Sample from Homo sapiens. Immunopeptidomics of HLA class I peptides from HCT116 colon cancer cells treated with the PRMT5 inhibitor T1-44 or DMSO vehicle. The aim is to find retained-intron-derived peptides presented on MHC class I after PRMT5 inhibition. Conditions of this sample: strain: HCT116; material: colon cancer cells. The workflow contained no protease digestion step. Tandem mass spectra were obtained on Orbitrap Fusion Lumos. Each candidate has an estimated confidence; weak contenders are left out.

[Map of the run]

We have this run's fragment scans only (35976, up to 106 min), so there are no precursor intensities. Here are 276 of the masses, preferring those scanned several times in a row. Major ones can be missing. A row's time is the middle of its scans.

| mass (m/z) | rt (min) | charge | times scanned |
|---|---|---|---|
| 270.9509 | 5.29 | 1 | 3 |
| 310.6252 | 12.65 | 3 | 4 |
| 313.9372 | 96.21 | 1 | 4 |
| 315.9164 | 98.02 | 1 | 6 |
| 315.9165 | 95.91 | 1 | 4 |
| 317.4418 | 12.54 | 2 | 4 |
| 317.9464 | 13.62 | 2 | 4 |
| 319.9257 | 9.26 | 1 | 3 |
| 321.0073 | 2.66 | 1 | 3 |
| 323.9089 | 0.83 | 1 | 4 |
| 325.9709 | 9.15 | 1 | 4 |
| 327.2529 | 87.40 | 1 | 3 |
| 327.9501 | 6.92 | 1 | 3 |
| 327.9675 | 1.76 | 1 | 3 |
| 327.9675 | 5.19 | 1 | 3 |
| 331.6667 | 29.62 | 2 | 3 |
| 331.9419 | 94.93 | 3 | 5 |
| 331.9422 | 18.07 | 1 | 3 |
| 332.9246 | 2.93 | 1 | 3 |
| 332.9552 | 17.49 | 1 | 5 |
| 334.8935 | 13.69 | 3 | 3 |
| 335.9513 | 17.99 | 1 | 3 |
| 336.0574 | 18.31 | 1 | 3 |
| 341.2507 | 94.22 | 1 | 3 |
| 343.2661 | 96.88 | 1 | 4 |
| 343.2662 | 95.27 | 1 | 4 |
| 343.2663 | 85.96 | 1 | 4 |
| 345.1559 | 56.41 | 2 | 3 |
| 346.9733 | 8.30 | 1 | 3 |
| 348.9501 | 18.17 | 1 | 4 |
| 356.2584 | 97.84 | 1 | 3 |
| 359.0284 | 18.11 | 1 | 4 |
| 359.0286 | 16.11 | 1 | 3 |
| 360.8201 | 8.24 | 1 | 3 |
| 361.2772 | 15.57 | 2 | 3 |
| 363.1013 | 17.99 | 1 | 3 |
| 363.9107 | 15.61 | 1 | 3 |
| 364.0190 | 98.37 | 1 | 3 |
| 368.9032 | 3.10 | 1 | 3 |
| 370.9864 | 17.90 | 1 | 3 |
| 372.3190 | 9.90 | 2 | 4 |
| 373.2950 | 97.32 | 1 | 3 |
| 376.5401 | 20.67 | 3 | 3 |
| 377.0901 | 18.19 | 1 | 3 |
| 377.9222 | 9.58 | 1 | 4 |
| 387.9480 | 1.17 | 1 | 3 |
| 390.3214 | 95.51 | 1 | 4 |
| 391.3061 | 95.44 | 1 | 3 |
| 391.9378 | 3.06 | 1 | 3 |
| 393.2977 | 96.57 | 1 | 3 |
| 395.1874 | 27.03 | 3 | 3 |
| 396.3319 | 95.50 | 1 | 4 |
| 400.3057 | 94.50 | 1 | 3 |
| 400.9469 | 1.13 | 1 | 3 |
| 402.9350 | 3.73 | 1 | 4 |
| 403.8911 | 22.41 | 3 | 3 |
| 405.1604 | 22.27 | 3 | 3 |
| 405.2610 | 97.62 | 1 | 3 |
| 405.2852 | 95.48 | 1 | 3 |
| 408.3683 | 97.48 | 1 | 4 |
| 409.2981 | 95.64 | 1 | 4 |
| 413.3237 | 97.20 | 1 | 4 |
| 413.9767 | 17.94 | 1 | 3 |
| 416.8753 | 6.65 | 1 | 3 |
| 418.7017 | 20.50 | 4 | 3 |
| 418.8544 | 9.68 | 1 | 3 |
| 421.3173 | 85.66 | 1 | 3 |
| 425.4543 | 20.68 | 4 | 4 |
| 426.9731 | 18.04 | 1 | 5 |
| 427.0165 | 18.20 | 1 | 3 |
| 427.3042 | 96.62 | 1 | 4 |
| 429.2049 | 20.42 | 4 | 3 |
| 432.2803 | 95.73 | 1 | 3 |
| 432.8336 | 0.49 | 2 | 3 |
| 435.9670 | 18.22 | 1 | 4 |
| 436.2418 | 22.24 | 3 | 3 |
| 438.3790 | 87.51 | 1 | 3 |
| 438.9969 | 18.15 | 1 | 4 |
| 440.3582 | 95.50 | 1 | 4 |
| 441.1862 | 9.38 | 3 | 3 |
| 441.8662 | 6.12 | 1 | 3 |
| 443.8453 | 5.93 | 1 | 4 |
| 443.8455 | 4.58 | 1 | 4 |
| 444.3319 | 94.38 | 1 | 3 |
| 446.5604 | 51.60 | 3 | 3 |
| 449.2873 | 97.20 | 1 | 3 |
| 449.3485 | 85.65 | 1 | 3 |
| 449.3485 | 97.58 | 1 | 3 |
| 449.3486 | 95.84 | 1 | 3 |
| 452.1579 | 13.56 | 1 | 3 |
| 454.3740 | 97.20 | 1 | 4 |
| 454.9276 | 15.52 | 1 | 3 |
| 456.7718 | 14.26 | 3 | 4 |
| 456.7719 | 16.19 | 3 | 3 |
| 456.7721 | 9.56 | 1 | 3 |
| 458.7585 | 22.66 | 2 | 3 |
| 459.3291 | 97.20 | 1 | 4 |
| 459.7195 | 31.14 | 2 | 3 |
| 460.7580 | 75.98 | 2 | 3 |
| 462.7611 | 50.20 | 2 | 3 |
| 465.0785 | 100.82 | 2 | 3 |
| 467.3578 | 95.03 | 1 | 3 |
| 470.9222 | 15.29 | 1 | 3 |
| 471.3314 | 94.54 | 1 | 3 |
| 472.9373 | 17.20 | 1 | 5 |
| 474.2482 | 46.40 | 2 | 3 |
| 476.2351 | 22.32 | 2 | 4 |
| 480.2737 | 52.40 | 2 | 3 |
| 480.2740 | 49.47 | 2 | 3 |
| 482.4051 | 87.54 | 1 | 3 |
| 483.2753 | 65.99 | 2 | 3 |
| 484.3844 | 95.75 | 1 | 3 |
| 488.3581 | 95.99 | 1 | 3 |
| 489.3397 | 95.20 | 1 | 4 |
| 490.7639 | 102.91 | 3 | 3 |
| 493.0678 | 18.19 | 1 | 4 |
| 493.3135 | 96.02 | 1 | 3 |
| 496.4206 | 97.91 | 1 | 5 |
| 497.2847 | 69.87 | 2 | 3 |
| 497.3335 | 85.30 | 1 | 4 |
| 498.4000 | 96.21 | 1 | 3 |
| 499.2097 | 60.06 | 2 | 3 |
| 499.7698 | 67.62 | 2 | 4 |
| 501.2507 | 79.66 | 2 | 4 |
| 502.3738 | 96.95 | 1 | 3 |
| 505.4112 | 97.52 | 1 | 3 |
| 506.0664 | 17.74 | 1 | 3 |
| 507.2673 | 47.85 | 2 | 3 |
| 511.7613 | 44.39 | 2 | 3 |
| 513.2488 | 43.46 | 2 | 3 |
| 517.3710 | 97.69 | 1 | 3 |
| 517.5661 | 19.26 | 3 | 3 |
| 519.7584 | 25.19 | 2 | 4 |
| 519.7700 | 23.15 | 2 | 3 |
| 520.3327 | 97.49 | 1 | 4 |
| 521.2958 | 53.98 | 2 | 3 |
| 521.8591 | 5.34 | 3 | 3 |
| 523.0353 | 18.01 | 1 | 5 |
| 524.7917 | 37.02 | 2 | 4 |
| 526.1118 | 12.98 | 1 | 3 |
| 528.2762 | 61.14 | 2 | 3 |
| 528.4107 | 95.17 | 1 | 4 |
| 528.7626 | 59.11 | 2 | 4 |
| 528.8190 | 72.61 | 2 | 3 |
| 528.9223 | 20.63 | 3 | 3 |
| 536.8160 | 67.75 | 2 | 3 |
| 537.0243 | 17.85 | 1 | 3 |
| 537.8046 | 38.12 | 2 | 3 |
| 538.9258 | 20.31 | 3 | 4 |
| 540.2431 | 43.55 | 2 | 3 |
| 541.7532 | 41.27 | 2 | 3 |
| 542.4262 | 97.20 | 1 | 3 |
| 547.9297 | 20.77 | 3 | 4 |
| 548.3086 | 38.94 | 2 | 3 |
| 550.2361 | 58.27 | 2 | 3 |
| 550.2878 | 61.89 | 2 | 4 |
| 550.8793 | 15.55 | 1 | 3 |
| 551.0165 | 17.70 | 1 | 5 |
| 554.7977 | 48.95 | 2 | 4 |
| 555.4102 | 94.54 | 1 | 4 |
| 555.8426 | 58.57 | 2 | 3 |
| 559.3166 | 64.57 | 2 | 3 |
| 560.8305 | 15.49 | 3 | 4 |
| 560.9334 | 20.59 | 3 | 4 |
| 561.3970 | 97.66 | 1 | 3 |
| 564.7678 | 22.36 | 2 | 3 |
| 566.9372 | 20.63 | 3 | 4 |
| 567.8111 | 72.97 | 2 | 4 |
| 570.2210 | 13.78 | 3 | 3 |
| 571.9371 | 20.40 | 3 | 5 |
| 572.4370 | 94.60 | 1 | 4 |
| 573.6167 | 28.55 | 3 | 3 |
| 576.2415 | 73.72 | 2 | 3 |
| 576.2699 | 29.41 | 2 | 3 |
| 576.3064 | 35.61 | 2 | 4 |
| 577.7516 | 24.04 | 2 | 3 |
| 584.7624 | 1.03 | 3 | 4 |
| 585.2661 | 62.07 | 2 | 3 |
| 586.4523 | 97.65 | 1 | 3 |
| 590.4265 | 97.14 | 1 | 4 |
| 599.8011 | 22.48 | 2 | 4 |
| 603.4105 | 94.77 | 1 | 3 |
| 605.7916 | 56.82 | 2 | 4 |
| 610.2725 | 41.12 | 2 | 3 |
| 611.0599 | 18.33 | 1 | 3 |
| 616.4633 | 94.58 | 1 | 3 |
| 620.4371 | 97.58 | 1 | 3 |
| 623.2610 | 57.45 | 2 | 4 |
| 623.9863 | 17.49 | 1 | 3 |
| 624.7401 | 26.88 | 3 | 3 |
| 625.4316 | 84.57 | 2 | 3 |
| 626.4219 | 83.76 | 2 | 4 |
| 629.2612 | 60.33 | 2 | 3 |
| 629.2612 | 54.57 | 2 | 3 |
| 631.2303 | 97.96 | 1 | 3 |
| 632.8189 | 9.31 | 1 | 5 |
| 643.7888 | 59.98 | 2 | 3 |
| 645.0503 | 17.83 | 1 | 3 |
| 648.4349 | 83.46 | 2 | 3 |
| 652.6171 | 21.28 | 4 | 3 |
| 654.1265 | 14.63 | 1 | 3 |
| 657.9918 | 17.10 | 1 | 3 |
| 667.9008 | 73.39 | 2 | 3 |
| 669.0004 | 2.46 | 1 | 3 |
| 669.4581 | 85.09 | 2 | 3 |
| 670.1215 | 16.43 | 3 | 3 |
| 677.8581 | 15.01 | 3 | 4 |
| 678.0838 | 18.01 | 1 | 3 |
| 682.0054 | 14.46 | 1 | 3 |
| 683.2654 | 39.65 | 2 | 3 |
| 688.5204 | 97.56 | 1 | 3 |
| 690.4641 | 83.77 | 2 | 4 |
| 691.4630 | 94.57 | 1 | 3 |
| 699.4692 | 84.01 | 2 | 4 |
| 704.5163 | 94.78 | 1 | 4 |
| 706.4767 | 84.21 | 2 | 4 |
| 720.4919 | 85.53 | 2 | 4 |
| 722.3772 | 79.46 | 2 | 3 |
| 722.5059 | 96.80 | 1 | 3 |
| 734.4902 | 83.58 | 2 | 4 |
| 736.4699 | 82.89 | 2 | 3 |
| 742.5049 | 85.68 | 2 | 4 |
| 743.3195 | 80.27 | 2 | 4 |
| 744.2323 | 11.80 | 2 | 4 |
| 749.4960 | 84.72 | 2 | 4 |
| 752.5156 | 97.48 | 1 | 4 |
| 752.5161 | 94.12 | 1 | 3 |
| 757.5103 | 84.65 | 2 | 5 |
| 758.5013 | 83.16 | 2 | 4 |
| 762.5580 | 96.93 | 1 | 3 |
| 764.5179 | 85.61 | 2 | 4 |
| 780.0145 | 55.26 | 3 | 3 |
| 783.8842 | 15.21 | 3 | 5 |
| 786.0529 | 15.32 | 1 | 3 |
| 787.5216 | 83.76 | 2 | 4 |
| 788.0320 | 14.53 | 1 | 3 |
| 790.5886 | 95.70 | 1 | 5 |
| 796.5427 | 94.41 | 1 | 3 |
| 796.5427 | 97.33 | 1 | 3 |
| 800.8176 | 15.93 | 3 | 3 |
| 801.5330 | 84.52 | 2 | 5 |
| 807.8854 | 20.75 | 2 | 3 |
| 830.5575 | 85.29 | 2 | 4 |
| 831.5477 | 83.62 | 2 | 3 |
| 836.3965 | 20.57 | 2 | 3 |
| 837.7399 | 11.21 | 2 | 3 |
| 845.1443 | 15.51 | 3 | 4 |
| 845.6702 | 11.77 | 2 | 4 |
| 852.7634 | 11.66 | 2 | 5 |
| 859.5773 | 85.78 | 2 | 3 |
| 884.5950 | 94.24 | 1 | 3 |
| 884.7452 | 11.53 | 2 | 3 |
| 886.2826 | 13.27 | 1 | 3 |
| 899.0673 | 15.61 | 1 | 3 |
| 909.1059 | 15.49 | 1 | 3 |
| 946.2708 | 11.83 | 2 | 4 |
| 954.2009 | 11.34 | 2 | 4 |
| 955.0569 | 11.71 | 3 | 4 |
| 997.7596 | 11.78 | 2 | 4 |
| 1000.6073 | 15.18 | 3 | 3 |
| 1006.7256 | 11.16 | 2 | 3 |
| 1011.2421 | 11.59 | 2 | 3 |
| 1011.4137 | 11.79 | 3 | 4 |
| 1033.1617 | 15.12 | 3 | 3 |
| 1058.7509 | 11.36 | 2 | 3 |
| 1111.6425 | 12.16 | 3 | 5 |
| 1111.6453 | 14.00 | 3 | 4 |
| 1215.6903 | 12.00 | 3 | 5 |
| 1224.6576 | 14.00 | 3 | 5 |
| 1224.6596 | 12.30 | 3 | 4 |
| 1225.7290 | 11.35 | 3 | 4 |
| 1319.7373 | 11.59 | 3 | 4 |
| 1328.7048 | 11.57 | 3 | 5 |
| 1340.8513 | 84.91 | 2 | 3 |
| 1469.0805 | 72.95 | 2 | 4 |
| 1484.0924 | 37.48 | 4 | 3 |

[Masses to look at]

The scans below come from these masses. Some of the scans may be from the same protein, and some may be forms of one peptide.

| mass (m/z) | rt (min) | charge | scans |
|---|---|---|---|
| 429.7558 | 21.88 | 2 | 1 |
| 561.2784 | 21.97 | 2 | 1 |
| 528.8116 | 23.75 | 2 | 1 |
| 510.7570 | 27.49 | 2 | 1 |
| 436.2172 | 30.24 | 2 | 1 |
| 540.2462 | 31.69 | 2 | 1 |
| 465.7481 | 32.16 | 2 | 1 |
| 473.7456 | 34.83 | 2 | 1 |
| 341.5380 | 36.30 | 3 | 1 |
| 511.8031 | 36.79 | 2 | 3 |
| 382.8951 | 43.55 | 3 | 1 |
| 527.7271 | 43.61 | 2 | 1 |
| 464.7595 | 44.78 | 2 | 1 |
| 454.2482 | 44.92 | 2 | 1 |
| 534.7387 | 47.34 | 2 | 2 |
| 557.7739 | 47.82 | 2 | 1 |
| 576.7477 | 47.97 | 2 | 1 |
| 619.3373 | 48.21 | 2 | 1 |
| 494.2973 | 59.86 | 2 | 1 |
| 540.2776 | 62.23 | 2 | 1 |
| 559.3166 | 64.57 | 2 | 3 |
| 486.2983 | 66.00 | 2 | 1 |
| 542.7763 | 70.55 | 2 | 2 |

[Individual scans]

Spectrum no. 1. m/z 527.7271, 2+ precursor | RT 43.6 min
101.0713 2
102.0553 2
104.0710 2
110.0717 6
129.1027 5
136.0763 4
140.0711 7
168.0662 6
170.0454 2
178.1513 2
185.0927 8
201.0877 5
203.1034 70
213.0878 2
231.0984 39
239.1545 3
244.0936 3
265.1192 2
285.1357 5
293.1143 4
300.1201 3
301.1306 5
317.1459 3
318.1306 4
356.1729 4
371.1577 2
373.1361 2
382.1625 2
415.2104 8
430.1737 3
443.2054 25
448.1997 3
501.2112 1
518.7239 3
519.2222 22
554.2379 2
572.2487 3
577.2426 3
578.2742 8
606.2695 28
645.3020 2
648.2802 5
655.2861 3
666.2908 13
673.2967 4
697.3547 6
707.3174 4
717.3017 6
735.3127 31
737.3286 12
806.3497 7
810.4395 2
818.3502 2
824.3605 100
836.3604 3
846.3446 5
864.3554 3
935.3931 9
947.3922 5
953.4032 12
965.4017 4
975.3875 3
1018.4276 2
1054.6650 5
Best hit: TESAFHYEA (confident, 99%)
Annotation:
y_3 382.1625
y_4 519.2222
y_5 666.2908
y_6 737.3286
y_7 824.3605
y_8 953.4032
b_2 231.0984
b_3 318.1306
b_6 673.2967
b_7 836.3604
b_8 965.4017
y_2-18 201.0877
y_4-18 501.2112
y_5-18 648.2802
y_7-18 806.3497
y_8-18 935.3931
b_2-18 213.0878
b_3-18 300.1201
b_4-18 371.1577
b_6-18 655.2861
b_7-18 818.3502
b_8-18 947.3922
a_2 203.1034
a_6 645.3020
p-18^2 518.7239
internal YE-28 265.1192
internal FH 285.1357
internal YE 293.1143
internal HY 301.1306
internal AFH 356.1729
internal HYE 430.1737
internal SAFH 443.2054
internal FHY 448.1997
internal FHYE 577.2426
E immonium 102.0553
H immonium 110.0717
Y immonium 136.0763

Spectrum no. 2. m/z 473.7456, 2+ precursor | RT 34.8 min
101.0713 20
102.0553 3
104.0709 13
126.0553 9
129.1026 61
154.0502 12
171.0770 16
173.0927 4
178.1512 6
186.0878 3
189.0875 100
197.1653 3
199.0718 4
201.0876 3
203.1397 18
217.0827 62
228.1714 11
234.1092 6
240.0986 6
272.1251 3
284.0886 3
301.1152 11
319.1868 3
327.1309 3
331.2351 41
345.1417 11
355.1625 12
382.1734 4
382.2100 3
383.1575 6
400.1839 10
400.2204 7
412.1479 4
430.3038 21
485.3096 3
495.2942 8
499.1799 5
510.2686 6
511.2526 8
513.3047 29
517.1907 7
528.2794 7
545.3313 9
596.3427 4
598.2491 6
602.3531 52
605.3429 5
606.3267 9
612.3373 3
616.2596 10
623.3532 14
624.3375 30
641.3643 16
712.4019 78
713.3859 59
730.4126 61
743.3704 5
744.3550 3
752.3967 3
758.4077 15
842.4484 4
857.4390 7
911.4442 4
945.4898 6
Best hit: SEQGDVKLA (confident, 99%)
Annotation:
y_2 203.1397
y_3 331.2351
y_4 430.3038
y_5 545.3313
y_6 602.3531
y_7 730.4126
b_2 217.0827
b_3 345.1417
b_5 517.1907
b_6 616.2596
b_7 744.3550
b_8 857.4390
y_7-18 712.4019
y_7-17 713.3859
b_2-18 199.0718
b_3-18 327.1309
b_5-18 499.1799
b_6-18 598.2491
a_2 189.0875
internal QG 186.0878
internal VK 228.1714
internal GDV 272.1251
internal QGD 301.1152
internal QGDV 400.1839
internal GDVK 400.2204
Q immonium 101.0713
E immonium 102.0553

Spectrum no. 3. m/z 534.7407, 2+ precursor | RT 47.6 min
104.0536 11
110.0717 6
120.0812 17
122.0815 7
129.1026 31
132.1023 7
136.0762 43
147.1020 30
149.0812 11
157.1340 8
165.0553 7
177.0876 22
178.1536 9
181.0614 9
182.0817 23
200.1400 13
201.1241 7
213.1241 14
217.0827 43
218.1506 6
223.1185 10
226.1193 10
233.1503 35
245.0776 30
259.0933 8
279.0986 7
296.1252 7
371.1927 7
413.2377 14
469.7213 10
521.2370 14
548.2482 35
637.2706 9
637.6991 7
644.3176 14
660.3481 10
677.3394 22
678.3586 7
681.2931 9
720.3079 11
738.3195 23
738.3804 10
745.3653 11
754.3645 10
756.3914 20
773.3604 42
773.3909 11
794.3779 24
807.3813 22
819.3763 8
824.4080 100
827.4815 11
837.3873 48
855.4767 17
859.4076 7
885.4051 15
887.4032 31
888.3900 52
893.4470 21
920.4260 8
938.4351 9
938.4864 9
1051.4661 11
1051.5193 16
Best hit: DEFRPQNY (confident, 99%)
Annotation:
y_1 182.0817
y_2 296.1252
y_4 521.2370
y_5 677.3394
y_6 824.4080
b_2 245.0776
b_4 548.2482
b_6 773.3604
b_7 887.4032
y_2-17 279.0986
y_6-17 807.3813
a_2 217.0827
a_6 745.3653
a_7 859.4076
F immonium 120.0812
Y immonium 136.0762

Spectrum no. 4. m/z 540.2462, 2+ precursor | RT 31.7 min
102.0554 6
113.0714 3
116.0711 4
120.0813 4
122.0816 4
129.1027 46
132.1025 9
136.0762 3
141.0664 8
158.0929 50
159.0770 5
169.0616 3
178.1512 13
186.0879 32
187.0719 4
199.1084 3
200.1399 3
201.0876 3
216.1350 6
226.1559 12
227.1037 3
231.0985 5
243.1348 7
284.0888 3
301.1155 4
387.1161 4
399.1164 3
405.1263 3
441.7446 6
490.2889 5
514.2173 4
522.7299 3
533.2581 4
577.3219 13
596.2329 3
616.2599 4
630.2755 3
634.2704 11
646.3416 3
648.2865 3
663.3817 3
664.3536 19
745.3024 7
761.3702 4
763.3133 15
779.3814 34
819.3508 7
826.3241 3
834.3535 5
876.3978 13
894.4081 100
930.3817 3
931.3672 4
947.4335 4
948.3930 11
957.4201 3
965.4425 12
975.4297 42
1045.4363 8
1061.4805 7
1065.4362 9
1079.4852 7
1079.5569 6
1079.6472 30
Best hit: NADDSSKTEL (confident, 99%)
Annotation:
y_1 132.1025
y_4 490.2889
y_5 577.3219
y_6 664.3536
y_7 779.3814
y_8 894.4081
y_9 965.4425
b_2 186.0879
b_3 301.1155
b_8 819.3508
b_9 948.3930
y_2-18 243.1348
y_6-18 646.3416
y_7-18 761.3702
y_8-18 876.3978
y_9-18 947.4335
b_2-17 169.0616
b_3-17 284.0888
b_4-17 399.1164
b_9-18 930.3817
b_9-17 931.3672
a_2 158.0929
p 1079.4852
internal AD-28 159.0770
internal AD 187.0719
internal SK 216.1350
internal TE 231.0985
internal DDSS 405.1263
E immonium 102.0554

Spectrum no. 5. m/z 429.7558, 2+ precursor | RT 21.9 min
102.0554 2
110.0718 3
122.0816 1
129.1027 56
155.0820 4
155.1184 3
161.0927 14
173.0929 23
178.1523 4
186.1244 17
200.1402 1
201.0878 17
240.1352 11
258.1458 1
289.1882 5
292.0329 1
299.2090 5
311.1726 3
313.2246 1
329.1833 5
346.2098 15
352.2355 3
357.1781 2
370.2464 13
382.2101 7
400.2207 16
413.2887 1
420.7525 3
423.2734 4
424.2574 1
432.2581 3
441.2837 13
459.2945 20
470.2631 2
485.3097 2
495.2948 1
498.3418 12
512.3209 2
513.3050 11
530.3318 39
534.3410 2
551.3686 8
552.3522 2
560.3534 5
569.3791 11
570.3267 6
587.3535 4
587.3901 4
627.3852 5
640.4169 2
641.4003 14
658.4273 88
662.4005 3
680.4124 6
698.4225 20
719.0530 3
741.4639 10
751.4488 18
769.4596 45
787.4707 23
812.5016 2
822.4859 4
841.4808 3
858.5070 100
Best hit: AEKALGKAA (confident, 99%)
Annotation:
y_2 161.0927
y_3 289.1882
y_4 346.2098
y_5 459.2945
y_6 530.3318
y_7 658.4273
y_8 787.4707
b_2 201.0878
b_3 329.1833
b_4 400.2207
b_5 513.3050
b_6 570.3267
b_7 698.4225
b_8 769.4596
y_7-17 641.4003
b_3-18 311.1726
b_4-18 382.2101
b_5-18 495.2948
b_7-18 680.4124
b_8-18 751.4488
a_2 173.0929
a_5 485.3097
a_8 741.4639
p-18^2 420.7525
p 858.5070
internal GK 186.1244
internal KA 200.1402
internal EK-18 240.1352
internal EK 258.1458
internal LGK 299.2090
internal KAL 313.2246
internal KALG 370.2464
E immonium 102.0554

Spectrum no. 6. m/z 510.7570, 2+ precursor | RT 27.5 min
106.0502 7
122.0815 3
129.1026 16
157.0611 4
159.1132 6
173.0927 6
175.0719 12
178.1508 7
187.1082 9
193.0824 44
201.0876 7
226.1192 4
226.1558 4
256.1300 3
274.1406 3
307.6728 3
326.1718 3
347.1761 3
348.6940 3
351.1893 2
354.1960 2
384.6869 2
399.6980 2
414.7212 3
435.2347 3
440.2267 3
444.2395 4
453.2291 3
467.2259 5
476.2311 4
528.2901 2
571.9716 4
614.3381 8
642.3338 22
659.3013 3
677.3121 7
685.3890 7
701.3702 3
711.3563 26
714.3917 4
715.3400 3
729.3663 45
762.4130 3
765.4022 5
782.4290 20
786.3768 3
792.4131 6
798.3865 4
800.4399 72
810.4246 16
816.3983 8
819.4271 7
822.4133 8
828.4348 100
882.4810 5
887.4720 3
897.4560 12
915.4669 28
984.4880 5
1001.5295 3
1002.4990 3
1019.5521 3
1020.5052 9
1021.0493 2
Best hit: NSRLNGSVSS (confident, 98%)
Annotation:
y_1 106.0502
y_2 193.0824
y_8 819.4271
b_6 642.3338
b_7 729.3663
b_8 828.4348
b_8^2 414.7212
b_9 915.4669
y_2-18 175.0719
y_3-18 274.1406
b_7-18 711.3563
b_8-18 810.4246
b_9-18 897.4560
a_6 614.3381
a_7 701.3702
a_8 800.4399
a_9 887.4720
p 1020.5052
internal SV-28 159.1132
internal SV 187.1082

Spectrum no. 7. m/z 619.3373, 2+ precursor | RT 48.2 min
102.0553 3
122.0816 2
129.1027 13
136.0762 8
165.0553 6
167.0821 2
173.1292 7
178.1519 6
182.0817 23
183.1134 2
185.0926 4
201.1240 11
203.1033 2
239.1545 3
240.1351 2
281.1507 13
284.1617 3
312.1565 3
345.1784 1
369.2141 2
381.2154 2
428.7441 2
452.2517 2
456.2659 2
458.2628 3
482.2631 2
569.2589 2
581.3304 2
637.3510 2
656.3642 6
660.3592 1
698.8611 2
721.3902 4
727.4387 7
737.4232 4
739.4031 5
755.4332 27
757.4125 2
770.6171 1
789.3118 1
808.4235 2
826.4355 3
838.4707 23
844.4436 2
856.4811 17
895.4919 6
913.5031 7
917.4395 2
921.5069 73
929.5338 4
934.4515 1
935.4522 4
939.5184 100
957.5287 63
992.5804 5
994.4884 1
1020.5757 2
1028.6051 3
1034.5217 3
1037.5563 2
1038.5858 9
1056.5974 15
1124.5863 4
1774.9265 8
Best hit: LSEKPTVTTVY (confident, 99%)
Annotation:
y_1 182.0817
y_2 281.1507
y_9 1037.5563
y_10 1124.5863
b_2 201.1240
b_4 458.2628
b_6 656.3642
b_7 755.4332
b_8 856.4811
b_8^2 428.7441
b_9 957.5287
b_10 1056.5974
b_2-18 183.1134
b_3-18 312.1565
b_7-18 737.4232
b_7-18^2 369.2141
b_8-18 838.4707
b_9-18 939.5184
b_10-18 1038.5858
a_2 173.1292
a_7 727.4387
a_9 929.5338
a_10 1028.6051
internal TT-18 185.0926
internal TT 203.1033
internal SEK 345.1784
E immonium 102.0553
Y immonium 136.0762

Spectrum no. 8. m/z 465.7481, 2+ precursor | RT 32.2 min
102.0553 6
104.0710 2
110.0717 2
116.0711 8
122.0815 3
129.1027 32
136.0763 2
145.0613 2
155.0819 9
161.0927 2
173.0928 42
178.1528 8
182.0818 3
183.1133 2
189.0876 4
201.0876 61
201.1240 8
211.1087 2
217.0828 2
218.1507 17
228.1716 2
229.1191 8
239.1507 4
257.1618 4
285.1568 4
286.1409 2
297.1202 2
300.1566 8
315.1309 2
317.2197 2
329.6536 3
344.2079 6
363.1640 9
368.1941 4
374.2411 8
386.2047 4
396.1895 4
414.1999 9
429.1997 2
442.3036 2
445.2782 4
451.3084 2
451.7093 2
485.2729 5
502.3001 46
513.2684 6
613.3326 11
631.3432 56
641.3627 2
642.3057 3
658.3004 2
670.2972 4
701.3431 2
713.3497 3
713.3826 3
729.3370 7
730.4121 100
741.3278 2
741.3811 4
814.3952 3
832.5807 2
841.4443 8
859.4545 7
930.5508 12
Best hit: AEVEGAGVKA (confident, 99%)
Annotation:
y_2 218.1507
y_3 317.2197
y_4 374.2411
y_5 445.2782
y_6 502.3001
y_7 631.3432
y_8 730.4121
y_9 859.4545
b_2 201.0876
b_3 300.1566
b_4 429.1997
b_8 713.3497
b_9 841.4443
y_2-17 201.1240
y_6-17 485.2729
y_7-18 613.3326
y_8-17 713.3826
a_2 173.0928
internal EV-18 211.1087
internal VK 228.1716
internal EV 229.1191
internal GAGV 285.1568
internal VEG 286.1409
internal EGAG 315.1309
E immonium 102.0553

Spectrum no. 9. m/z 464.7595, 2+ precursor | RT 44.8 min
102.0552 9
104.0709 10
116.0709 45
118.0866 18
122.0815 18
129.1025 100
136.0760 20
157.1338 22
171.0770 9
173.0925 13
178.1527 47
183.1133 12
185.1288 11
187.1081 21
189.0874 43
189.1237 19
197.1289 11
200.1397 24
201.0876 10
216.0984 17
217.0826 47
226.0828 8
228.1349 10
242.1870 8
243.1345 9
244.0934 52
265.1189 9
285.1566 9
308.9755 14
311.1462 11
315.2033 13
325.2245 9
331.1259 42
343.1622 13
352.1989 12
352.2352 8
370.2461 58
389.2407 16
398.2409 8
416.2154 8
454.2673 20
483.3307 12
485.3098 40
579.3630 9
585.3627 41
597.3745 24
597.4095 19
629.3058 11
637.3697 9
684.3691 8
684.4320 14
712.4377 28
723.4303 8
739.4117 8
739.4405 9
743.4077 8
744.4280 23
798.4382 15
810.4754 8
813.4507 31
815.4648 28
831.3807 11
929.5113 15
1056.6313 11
Best hit: SENIGLKAP (confident, 99%)
Annotation:
y_1 116.0709
y_2 187.1081
y_3 315.2033
y_5 485.3098
y_7 712.4377
b_2 217.0826
b_3 331.1259
b_8 813.4507
a_2 189.0874
internal NIG 285.1566
internal GLKA 370.2461
internal NIGL 398.2409
E immonium 102.0552

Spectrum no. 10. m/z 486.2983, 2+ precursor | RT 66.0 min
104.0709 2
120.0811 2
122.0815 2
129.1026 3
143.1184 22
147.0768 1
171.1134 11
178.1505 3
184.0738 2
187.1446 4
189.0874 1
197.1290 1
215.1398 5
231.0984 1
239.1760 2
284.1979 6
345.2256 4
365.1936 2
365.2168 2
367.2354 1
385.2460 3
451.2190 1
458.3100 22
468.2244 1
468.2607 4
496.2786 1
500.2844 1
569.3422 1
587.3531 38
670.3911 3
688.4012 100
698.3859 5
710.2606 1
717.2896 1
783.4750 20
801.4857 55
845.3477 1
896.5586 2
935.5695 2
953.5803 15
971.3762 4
Best hit: GLLTEIRAV (confident, 99%)
Annotation:
y_3 345.2256
y_4 458.3100
y_5 587.3531
y_6 688.4012
y_7 801.4857
b_2 171.1134
b_3 284.1979
b_4 385.2460
b_7 783.4750
y_5-18 569.3422
y_6-18 670.3911
y_8-18 896.5586
b_4-18 367.2354
b_5-18 496.2786
a_2 143.1184
internal LT-28 187.1446
internal LT-18 197.1290
internal LT 215.1398
internal TE 231.0984
internal TEIR 500.2844

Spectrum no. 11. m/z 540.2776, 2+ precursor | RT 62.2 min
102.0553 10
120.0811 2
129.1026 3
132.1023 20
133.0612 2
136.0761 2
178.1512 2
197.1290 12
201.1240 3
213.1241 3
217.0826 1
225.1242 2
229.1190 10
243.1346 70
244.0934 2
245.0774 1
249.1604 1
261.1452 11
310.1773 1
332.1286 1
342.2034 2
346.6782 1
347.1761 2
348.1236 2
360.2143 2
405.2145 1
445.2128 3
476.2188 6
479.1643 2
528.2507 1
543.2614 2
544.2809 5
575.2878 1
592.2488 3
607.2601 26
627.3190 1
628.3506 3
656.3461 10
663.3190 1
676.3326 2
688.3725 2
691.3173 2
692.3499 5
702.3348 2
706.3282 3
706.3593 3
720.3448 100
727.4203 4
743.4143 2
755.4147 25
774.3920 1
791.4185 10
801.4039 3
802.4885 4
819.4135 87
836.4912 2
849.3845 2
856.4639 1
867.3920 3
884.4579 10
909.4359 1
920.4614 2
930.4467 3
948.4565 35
Best hit: KM(ox)AEMLVEL (confident, 99%)
Annotation:
y_1 132.1023
y_2 261.1452
y_3 360.2143
b_3 347.1761
b_4 476.2188
b_5 607.2601
b_6 720.3448
b_7 819.4135
b_8 948.4565
y_2-18 243.1346
y_3-18 342.2034
b_5-64 543.2614
b_6-64 656.3461
b_6-18 702.3348
b_7-64 755.4147
b_7-18 801.4039
b_8-64 884.4579
b_8-18 930.4467
a_6 692.3499
a_7 791.4185
a_8 920.4614
internal VE-28 201.1240
internal VE 229.1190
internal AEM 332.1286
internal M(ox)AE 348.1236
internal AEML 445.2128
internal M(ox)AEM 479.1643
E immonium 102.0553

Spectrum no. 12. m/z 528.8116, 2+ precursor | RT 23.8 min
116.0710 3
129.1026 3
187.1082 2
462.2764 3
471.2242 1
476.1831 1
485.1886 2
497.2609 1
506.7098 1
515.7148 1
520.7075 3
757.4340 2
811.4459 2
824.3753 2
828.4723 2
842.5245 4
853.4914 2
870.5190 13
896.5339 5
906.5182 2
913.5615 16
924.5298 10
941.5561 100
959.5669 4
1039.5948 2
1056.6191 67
Best hit: REKKTNLAP (probable, 90%)
Annotation:
y_1 116.0710
y_2 187.1082
b_6 757.4340
b_7 870.5190
b_8 941.5561
b_7-17 853.4914
b_8-17 924.5298
b_8-18^2 462.2764
a_7 842.5245
a_8 913.5615
p 1056.6191

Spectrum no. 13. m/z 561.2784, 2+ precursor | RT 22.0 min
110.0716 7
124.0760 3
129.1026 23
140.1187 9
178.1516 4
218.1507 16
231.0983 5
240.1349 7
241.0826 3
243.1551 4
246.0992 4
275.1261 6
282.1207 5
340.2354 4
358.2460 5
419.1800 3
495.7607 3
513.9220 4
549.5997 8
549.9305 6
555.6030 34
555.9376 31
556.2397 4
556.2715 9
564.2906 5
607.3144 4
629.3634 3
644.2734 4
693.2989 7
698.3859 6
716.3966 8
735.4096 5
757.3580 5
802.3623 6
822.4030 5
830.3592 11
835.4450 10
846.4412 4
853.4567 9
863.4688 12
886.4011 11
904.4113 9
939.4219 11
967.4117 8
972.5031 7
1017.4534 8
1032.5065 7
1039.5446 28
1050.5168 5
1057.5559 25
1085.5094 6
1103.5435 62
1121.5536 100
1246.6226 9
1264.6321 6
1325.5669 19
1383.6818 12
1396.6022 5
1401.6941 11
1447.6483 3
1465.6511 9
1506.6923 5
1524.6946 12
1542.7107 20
Best hit: EEQKM(ox)IEKA (probable, 90%)
Annotation:
y_2 218.1507
y_5 607.3144
y_6 735.4096
y_7 863.4688
b_7 904.4113
b_8 1032.5065
y_7-17 846.4412
b_2-18 241.0826
b_5-18 644.2734
b_6-18 757.3580
b_7-18 886.4011
a_2 231.0983
p 1121.5536

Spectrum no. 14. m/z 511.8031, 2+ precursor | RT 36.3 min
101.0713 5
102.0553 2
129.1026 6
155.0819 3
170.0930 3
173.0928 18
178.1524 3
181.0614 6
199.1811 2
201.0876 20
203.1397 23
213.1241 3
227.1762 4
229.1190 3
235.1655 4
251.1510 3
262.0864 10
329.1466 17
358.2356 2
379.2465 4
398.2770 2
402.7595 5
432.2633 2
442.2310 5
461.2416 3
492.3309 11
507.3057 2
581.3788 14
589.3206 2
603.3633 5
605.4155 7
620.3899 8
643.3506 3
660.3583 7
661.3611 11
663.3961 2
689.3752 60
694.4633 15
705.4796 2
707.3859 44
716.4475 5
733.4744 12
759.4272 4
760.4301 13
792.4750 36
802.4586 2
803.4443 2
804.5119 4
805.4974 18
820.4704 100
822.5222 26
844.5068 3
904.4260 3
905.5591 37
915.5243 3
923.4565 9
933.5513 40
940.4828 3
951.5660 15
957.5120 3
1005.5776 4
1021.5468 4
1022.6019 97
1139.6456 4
Best hit: AEQIKHILA (confident, 99%)
Annotation:
y_2 203.1397
y_5 581.3788
y_6 694.4633
y_7 822.5222
y_8 951.5660
b_2 201.0876
b_3 329.1466
b_4 442.2310
b_6 707.3859
b_7 820.4704
b_8 933.5513
y_7-17 805.4974
b_6-18 689.3752
b_7-18 802.4586
b_7-17 803.4443
a_2 173.0928
a_7 792.4750
a_8 905.5591
p 1022.6019
internal IL-28 199.1811
internal IL 227.1762
internal HI 251.1510
internal IKH 379.2465
internal IKHI 492.3309
internal QIKH 507.3057
Q immonium 101.0713
E immonium 102.0553

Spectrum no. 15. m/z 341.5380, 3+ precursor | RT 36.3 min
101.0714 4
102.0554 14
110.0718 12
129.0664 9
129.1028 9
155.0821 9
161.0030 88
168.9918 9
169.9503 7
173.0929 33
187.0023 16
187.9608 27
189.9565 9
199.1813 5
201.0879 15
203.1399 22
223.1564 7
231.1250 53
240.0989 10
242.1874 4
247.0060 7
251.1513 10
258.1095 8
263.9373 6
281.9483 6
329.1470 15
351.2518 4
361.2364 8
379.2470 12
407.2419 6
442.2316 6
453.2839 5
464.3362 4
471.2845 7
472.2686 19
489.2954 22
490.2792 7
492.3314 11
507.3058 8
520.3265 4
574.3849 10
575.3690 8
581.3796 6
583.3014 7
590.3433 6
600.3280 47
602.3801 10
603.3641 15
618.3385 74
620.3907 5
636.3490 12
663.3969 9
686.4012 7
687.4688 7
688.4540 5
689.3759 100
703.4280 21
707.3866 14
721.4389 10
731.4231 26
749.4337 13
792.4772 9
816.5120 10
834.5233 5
The same neutral mass as scan 14, at another charge and at about the same time. Recurring here: scan 14's b_2, b_3, b_4, b_6, y_2 and y_5.
Best hit: AEQIKHILA (confident, 99%)
Annotation:
y_2 203.1399
y_4 453.2839
y_5 581.3796
b_2 201.0879
b_3 329.1470
b_4 442.2316
b_6 707.3866
b_6-18 689.3759
a_2 173.0929
internal IKH 379.2470
internal IKHI 492.3314
internal QIKH 507.3058
Q immonium 101.0714
E immonium 102.0554
H immonium 110.0718

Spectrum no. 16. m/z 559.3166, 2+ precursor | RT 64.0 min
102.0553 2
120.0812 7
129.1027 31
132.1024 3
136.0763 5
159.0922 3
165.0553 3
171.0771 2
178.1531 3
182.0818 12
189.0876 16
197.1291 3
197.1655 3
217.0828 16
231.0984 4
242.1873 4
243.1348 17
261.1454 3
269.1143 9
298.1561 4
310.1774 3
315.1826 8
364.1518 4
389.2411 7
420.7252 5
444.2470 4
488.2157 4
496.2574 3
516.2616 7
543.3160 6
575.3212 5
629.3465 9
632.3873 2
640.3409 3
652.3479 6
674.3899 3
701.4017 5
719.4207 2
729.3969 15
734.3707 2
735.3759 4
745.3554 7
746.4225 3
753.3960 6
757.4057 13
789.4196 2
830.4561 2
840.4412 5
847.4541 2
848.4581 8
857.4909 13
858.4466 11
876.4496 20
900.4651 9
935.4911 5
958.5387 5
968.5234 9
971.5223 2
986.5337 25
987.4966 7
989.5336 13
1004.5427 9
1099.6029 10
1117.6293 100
Best hit: KLSDVWKEL (confident, 99%)
Annotation:
y_1 132.1024
y_2 261.1454
y_3 389.2411
y_4 575.3212
y_5 674.3899
y_6 789.4196
y_7 876.4496
y_8 989.5336
b_2 242.1873
b_4 444.2470
b_5 543.3160
b_6 729.3969
b_7 857.4909
b_8 986.5337
y_2-18 243.1348
y_7-18 858.4466
y_8-18 971.5223
b_8-18 968.5234
a_6 701.4017
a_8 958.5387
p 1117.6293
internal SDVW 488.2157
E immonium 102.0553
W immonium 159.0922
Likely interfering peptide: SEFTGVWKY (2+, m/z 558.77): y_1 182.0818, b_2 217.0828, y_2 310.1774, b_3 364.1518, y_3 496.2574, y_5 652.3479, y_6 753.3960, y_7 900.4651

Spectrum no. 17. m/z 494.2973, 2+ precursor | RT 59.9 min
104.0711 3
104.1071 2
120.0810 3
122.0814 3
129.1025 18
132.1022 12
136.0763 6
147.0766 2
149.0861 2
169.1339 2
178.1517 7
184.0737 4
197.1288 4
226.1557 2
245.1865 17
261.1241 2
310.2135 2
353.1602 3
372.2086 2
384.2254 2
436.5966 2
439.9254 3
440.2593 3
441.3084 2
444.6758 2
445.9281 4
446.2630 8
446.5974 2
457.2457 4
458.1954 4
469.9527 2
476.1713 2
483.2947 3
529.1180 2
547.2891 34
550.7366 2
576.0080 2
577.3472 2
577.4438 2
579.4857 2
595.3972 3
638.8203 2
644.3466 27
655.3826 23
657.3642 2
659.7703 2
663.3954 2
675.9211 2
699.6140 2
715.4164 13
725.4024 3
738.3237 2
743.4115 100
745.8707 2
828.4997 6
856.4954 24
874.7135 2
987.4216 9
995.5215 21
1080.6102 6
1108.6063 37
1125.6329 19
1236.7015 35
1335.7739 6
Best hit: KASPYPVIL (confident, 99%)
Annotation:
y_1 132.1022
y_2 245.1865
y_4 441.3084
b_4 384.2254
b_5 547.2891
b_6 644.3466
b_7 743.4115
b_7^2 372.2086
b_8 856.4954
b_7-18 725.4024
a_7 715.4164
a_8 828.4997
internal PV-28 169.1339
internal PV 197.1288
internal PY 261.1241
internal PVI 310.2135
internal PYPV 457.2457
Y immonium 136.0763

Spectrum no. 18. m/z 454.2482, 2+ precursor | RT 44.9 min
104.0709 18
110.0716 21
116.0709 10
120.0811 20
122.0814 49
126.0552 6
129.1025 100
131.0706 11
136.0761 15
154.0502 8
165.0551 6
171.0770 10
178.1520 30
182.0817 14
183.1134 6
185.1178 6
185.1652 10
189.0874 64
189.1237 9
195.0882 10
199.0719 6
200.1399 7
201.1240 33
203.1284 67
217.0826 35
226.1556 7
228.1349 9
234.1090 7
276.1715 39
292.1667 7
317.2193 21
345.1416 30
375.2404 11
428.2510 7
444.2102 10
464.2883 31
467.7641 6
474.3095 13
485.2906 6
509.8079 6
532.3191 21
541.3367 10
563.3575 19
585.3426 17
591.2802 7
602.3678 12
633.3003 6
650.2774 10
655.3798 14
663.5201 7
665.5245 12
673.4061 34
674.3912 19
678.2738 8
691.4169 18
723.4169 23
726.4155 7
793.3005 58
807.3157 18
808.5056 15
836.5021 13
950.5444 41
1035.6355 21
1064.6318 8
Best hit: SEQVFKVA (confident, 99%)
Annotation:
y_2 189.1237
y_3 317.2193
y_4 464.2883
y_5 563.3575
y_6 691.4169
b_2 217.0826
b_3 345.1416
b_4 444.2102
b_5 591.2802
y_6-17 674.3912
b_2-18 199.0719
a_2 189.0874
internal VFK 375.2404
internal VFKV 474.3095
F immonium 120.0811

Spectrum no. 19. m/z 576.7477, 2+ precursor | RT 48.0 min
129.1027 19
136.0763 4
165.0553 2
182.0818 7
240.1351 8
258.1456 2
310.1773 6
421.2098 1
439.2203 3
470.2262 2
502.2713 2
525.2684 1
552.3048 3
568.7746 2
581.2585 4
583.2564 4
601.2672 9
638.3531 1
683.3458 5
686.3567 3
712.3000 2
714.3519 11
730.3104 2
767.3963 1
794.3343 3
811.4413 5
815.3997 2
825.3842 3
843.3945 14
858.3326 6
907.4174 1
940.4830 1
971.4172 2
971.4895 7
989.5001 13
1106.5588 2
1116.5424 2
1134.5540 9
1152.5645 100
Best hit: M(ox)LDSHEELY (likely, 65%) or KEYNTGYDY (unlikely, 15%)
Annotation, taking the likeliest candidate:
y_1 182.0818
b_7 858.3326
b_8 971.4172
b_7-64 794.3343
b_8-64 907.4174
Y immonium 136.0763

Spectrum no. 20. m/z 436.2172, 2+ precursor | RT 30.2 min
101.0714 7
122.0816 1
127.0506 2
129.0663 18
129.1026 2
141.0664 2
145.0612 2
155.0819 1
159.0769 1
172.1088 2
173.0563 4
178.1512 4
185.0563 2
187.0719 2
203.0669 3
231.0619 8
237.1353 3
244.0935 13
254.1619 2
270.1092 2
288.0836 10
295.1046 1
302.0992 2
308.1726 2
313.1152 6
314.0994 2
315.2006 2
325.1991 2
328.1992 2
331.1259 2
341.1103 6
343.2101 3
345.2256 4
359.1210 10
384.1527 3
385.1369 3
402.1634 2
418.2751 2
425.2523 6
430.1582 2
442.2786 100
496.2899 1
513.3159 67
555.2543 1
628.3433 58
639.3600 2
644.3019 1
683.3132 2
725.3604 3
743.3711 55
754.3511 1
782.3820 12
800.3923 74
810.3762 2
Best hit: AGDDAPRAV (confident, 99%)
Annotation:
y_3 345.2256
y_4 442.2786
y_5 513.3159
y_6 628.3433
y_7 743.3711
y_8 800.3923
b_2 129.0663
b_3 244.0935
b_4 359.1210
b_5 430.1582
b_7 683.3132
b_8 754.3511
y_3-17 328.1992
y_4-17 425.2523
y_5-17 496.2899
y_7-18 725.3604
y_8-18 782.3820
b_4-18 341.1103
a_2 101.0714
a_4 331.1259
a_5 402.1634
internal GD-28 145.0612
internal DA-28 159.0769
internal GD 173.0563
internal DA 187.0719
internal DD-28 203.0669
internal DD 231.0619
internal PR 254.1619
internal GDD 288.0836
internal DDA 302.0992
internal APR 325.1991

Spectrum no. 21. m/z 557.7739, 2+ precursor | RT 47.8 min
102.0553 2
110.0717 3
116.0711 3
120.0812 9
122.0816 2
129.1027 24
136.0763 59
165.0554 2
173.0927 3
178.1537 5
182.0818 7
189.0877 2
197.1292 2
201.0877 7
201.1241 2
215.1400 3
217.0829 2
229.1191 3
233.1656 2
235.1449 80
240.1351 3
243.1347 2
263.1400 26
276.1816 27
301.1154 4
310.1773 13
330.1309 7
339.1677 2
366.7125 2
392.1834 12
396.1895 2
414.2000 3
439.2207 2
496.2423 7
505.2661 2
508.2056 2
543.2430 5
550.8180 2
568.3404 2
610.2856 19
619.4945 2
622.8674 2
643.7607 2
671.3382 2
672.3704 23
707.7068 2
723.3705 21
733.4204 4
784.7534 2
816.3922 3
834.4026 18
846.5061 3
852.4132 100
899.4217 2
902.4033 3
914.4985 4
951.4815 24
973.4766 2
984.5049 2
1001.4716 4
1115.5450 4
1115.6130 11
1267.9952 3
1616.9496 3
Best hit: YVEINGEKY (confident, 99%)
Annotation:
y_1 182.0818
y_2 310.1773
y_3 439.2207
y_4 496.2423
y_5 610.2856
y_6 723.3705
y_7 852.4132
y_8 951.4815
b_2 263.1400
b_3 392.1834
b_4 505.2661
y_7-18 834.4026
a_2 235.1449
internal VE-28 201.1241
internal EI-28 215.1400
internal VE 229.1191
internal EI 243.1347
internal NGE 301.1154
internal EING 414.2000
E immonium 102.0553
Y immonium 136.0763

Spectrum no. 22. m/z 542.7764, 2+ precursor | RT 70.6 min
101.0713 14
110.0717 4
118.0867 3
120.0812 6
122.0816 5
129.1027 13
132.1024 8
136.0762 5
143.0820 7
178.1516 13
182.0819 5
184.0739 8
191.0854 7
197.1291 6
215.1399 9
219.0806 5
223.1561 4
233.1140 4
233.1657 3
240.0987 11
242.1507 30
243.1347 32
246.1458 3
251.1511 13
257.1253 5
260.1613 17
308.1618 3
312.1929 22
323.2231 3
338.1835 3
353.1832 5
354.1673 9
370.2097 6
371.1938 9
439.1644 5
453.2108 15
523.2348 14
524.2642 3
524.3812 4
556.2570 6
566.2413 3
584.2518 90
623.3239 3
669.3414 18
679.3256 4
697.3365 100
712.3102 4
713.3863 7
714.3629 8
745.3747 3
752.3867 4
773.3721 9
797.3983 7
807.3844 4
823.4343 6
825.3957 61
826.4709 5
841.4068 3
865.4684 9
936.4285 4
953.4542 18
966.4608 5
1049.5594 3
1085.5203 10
Best hit: HLSDMLQQL (confident, 99%)
Annotation:
y_1 132.1024
y_2 260.1613
b_2 251.1511
b_3 338.1835
b_4 453.2108
b_5 584.2518
b_6 697.3365
b_7 825.3957
b_8 953.4542
y_2-18 242.1507
y_2-17 243.1347
y_3-18 370.2097
y_3-17 371.1938
b_5-18 566.2413
b_6-18 679.3256
b_7-18 807.3844
b_8-17 936.4285
a_2 223.1561
a_5 556.2570
a_6 669.3414
a_7 797.3983
internal QQ 257.1253
Q immonium 101.0713
H immonium 110.0717

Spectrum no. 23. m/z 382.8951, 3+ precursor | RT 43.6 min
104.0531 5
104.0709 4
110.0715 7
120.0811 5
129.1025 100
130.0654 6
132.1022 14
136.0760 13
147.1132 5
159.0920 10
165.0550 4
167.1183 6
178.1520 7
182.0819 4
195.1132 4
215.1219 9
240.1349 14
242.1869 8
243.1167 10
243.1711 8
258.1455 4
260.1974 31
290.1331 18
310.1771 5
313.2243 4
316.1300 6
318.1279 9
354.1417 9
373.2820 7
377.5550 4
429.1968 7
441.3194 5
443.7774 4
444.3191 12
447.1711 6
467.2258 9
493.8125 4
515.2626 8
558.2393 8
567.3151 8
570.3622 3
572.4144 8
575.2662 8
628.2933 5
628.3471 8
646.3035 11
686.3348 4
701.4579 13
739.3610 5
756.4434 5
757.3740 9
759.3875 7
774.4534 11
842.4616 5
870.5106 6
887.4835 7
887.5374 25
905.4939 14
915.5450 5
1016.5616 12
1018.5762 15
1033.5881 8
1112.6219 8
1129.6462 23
Best hit: KMWEKAIKL (confident, 99%)
Annotation:
y_1 132.1022
y_2 260.1974
y_3 373.2820
y_4 444.3191
y_5 572.4144
y_6 701.4579
y_7 887.5374
y_8 1018.5762
b_4 575.2662
b_7 887.4835
y_2-18 242.1869
y_2-17 243.1711
y_7-17 870.5106
b_2-17 243.1167
b_3-17 429.1968
b_4-17 558.2393
b_5-17 686.3348
b_6-17 757.3740
internal KAI 313.2243
internal KAIK 441.3194
internal MWE 447.1711
internal WEKA 515.2626
M immonium 104.0531
W immonium 159.0920

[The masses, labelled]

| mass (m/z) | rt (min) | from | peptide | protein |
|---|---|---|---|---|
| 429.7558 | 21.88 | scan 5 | AEKALGKAA | RTF2 |
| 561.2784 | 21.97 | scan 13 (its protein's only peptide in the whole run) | EEQKM(ox)IEKA | TIMM22 (rests on one peptide) |
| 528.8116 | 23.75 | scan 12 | REKKTNLAP | RTF2 |
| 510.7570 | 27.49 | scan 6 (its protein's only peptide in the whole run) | NSRLNGSVSS | POU2AF2 (rests on one peptide) |
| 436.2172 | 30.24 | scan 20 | AGDDAPRAV | ACTB (or a close relative) |
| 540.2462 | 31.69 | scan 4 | NADDSSKTEL | DOCK5 |
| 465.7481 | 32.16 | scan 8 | AEVEGAGVKA | ARRDC1 |
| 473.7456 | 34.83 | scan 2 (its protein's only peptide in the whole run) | SEQGDVKLA | STK25 (or a close relative) (rests on one peptide) |
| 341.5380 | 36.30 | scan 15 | AEQIKHILA | TPT1 (or a close relative) |
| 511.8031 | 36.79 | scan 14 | AEQIKHILA | TPT1 (or a close relative) |
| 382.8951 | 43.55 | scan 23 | KMWEKAIKL | DOCK5 |
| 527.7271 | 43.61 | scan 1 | TESAFHYEA | ITGB4 |
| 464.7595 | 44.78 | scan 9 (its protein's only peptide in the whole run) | SENIGLKAP | TESMIN (rests on one peptide) |
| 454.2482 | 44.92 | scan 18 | SEQVFKVA | FLOT1 |
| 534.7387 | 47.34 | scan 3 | DEFRPQNY | CHD2 |
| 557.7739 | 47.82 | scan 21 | YVEINGEKY | ST14 |
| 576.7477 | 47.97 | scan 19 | M(ox)LDSHEELY (uncertain) | DYNC1H1, if the peptide is right |
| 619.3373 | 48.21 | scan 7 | LSEKPTVTTVY | PON2 |
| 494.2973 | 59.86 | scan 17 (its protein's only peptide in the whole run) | KASPYPVIL | PLCD1 (rests on one peptide) |
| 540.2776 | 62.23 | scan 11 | KM(ox)AEMLVEL | MRFAP1L1 (or a close relative) |
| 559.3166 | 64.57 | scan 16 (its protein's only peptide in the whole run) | KLSDVWKEL | MLKL (rests on one peptide) |
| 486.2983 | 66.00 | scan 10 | GLLTEIRAV | STK17A |
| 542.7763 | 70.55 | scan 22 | HLSDMLQQL | PLK1 |

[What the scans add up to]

- Scans 4 and 23: 2 peptides of Dedicator of cytokinesis protein 5 (DOCK5, Q9H7D0). These scans cover residues 743-752 and 1312-1320 of its 1870 residues.
- Scans 5 and 12: 2 peptides of Replication termination factor 2 (RTF2, Q9BY42). These scans cover residues 71-79 and 236-244 of its 306 residues.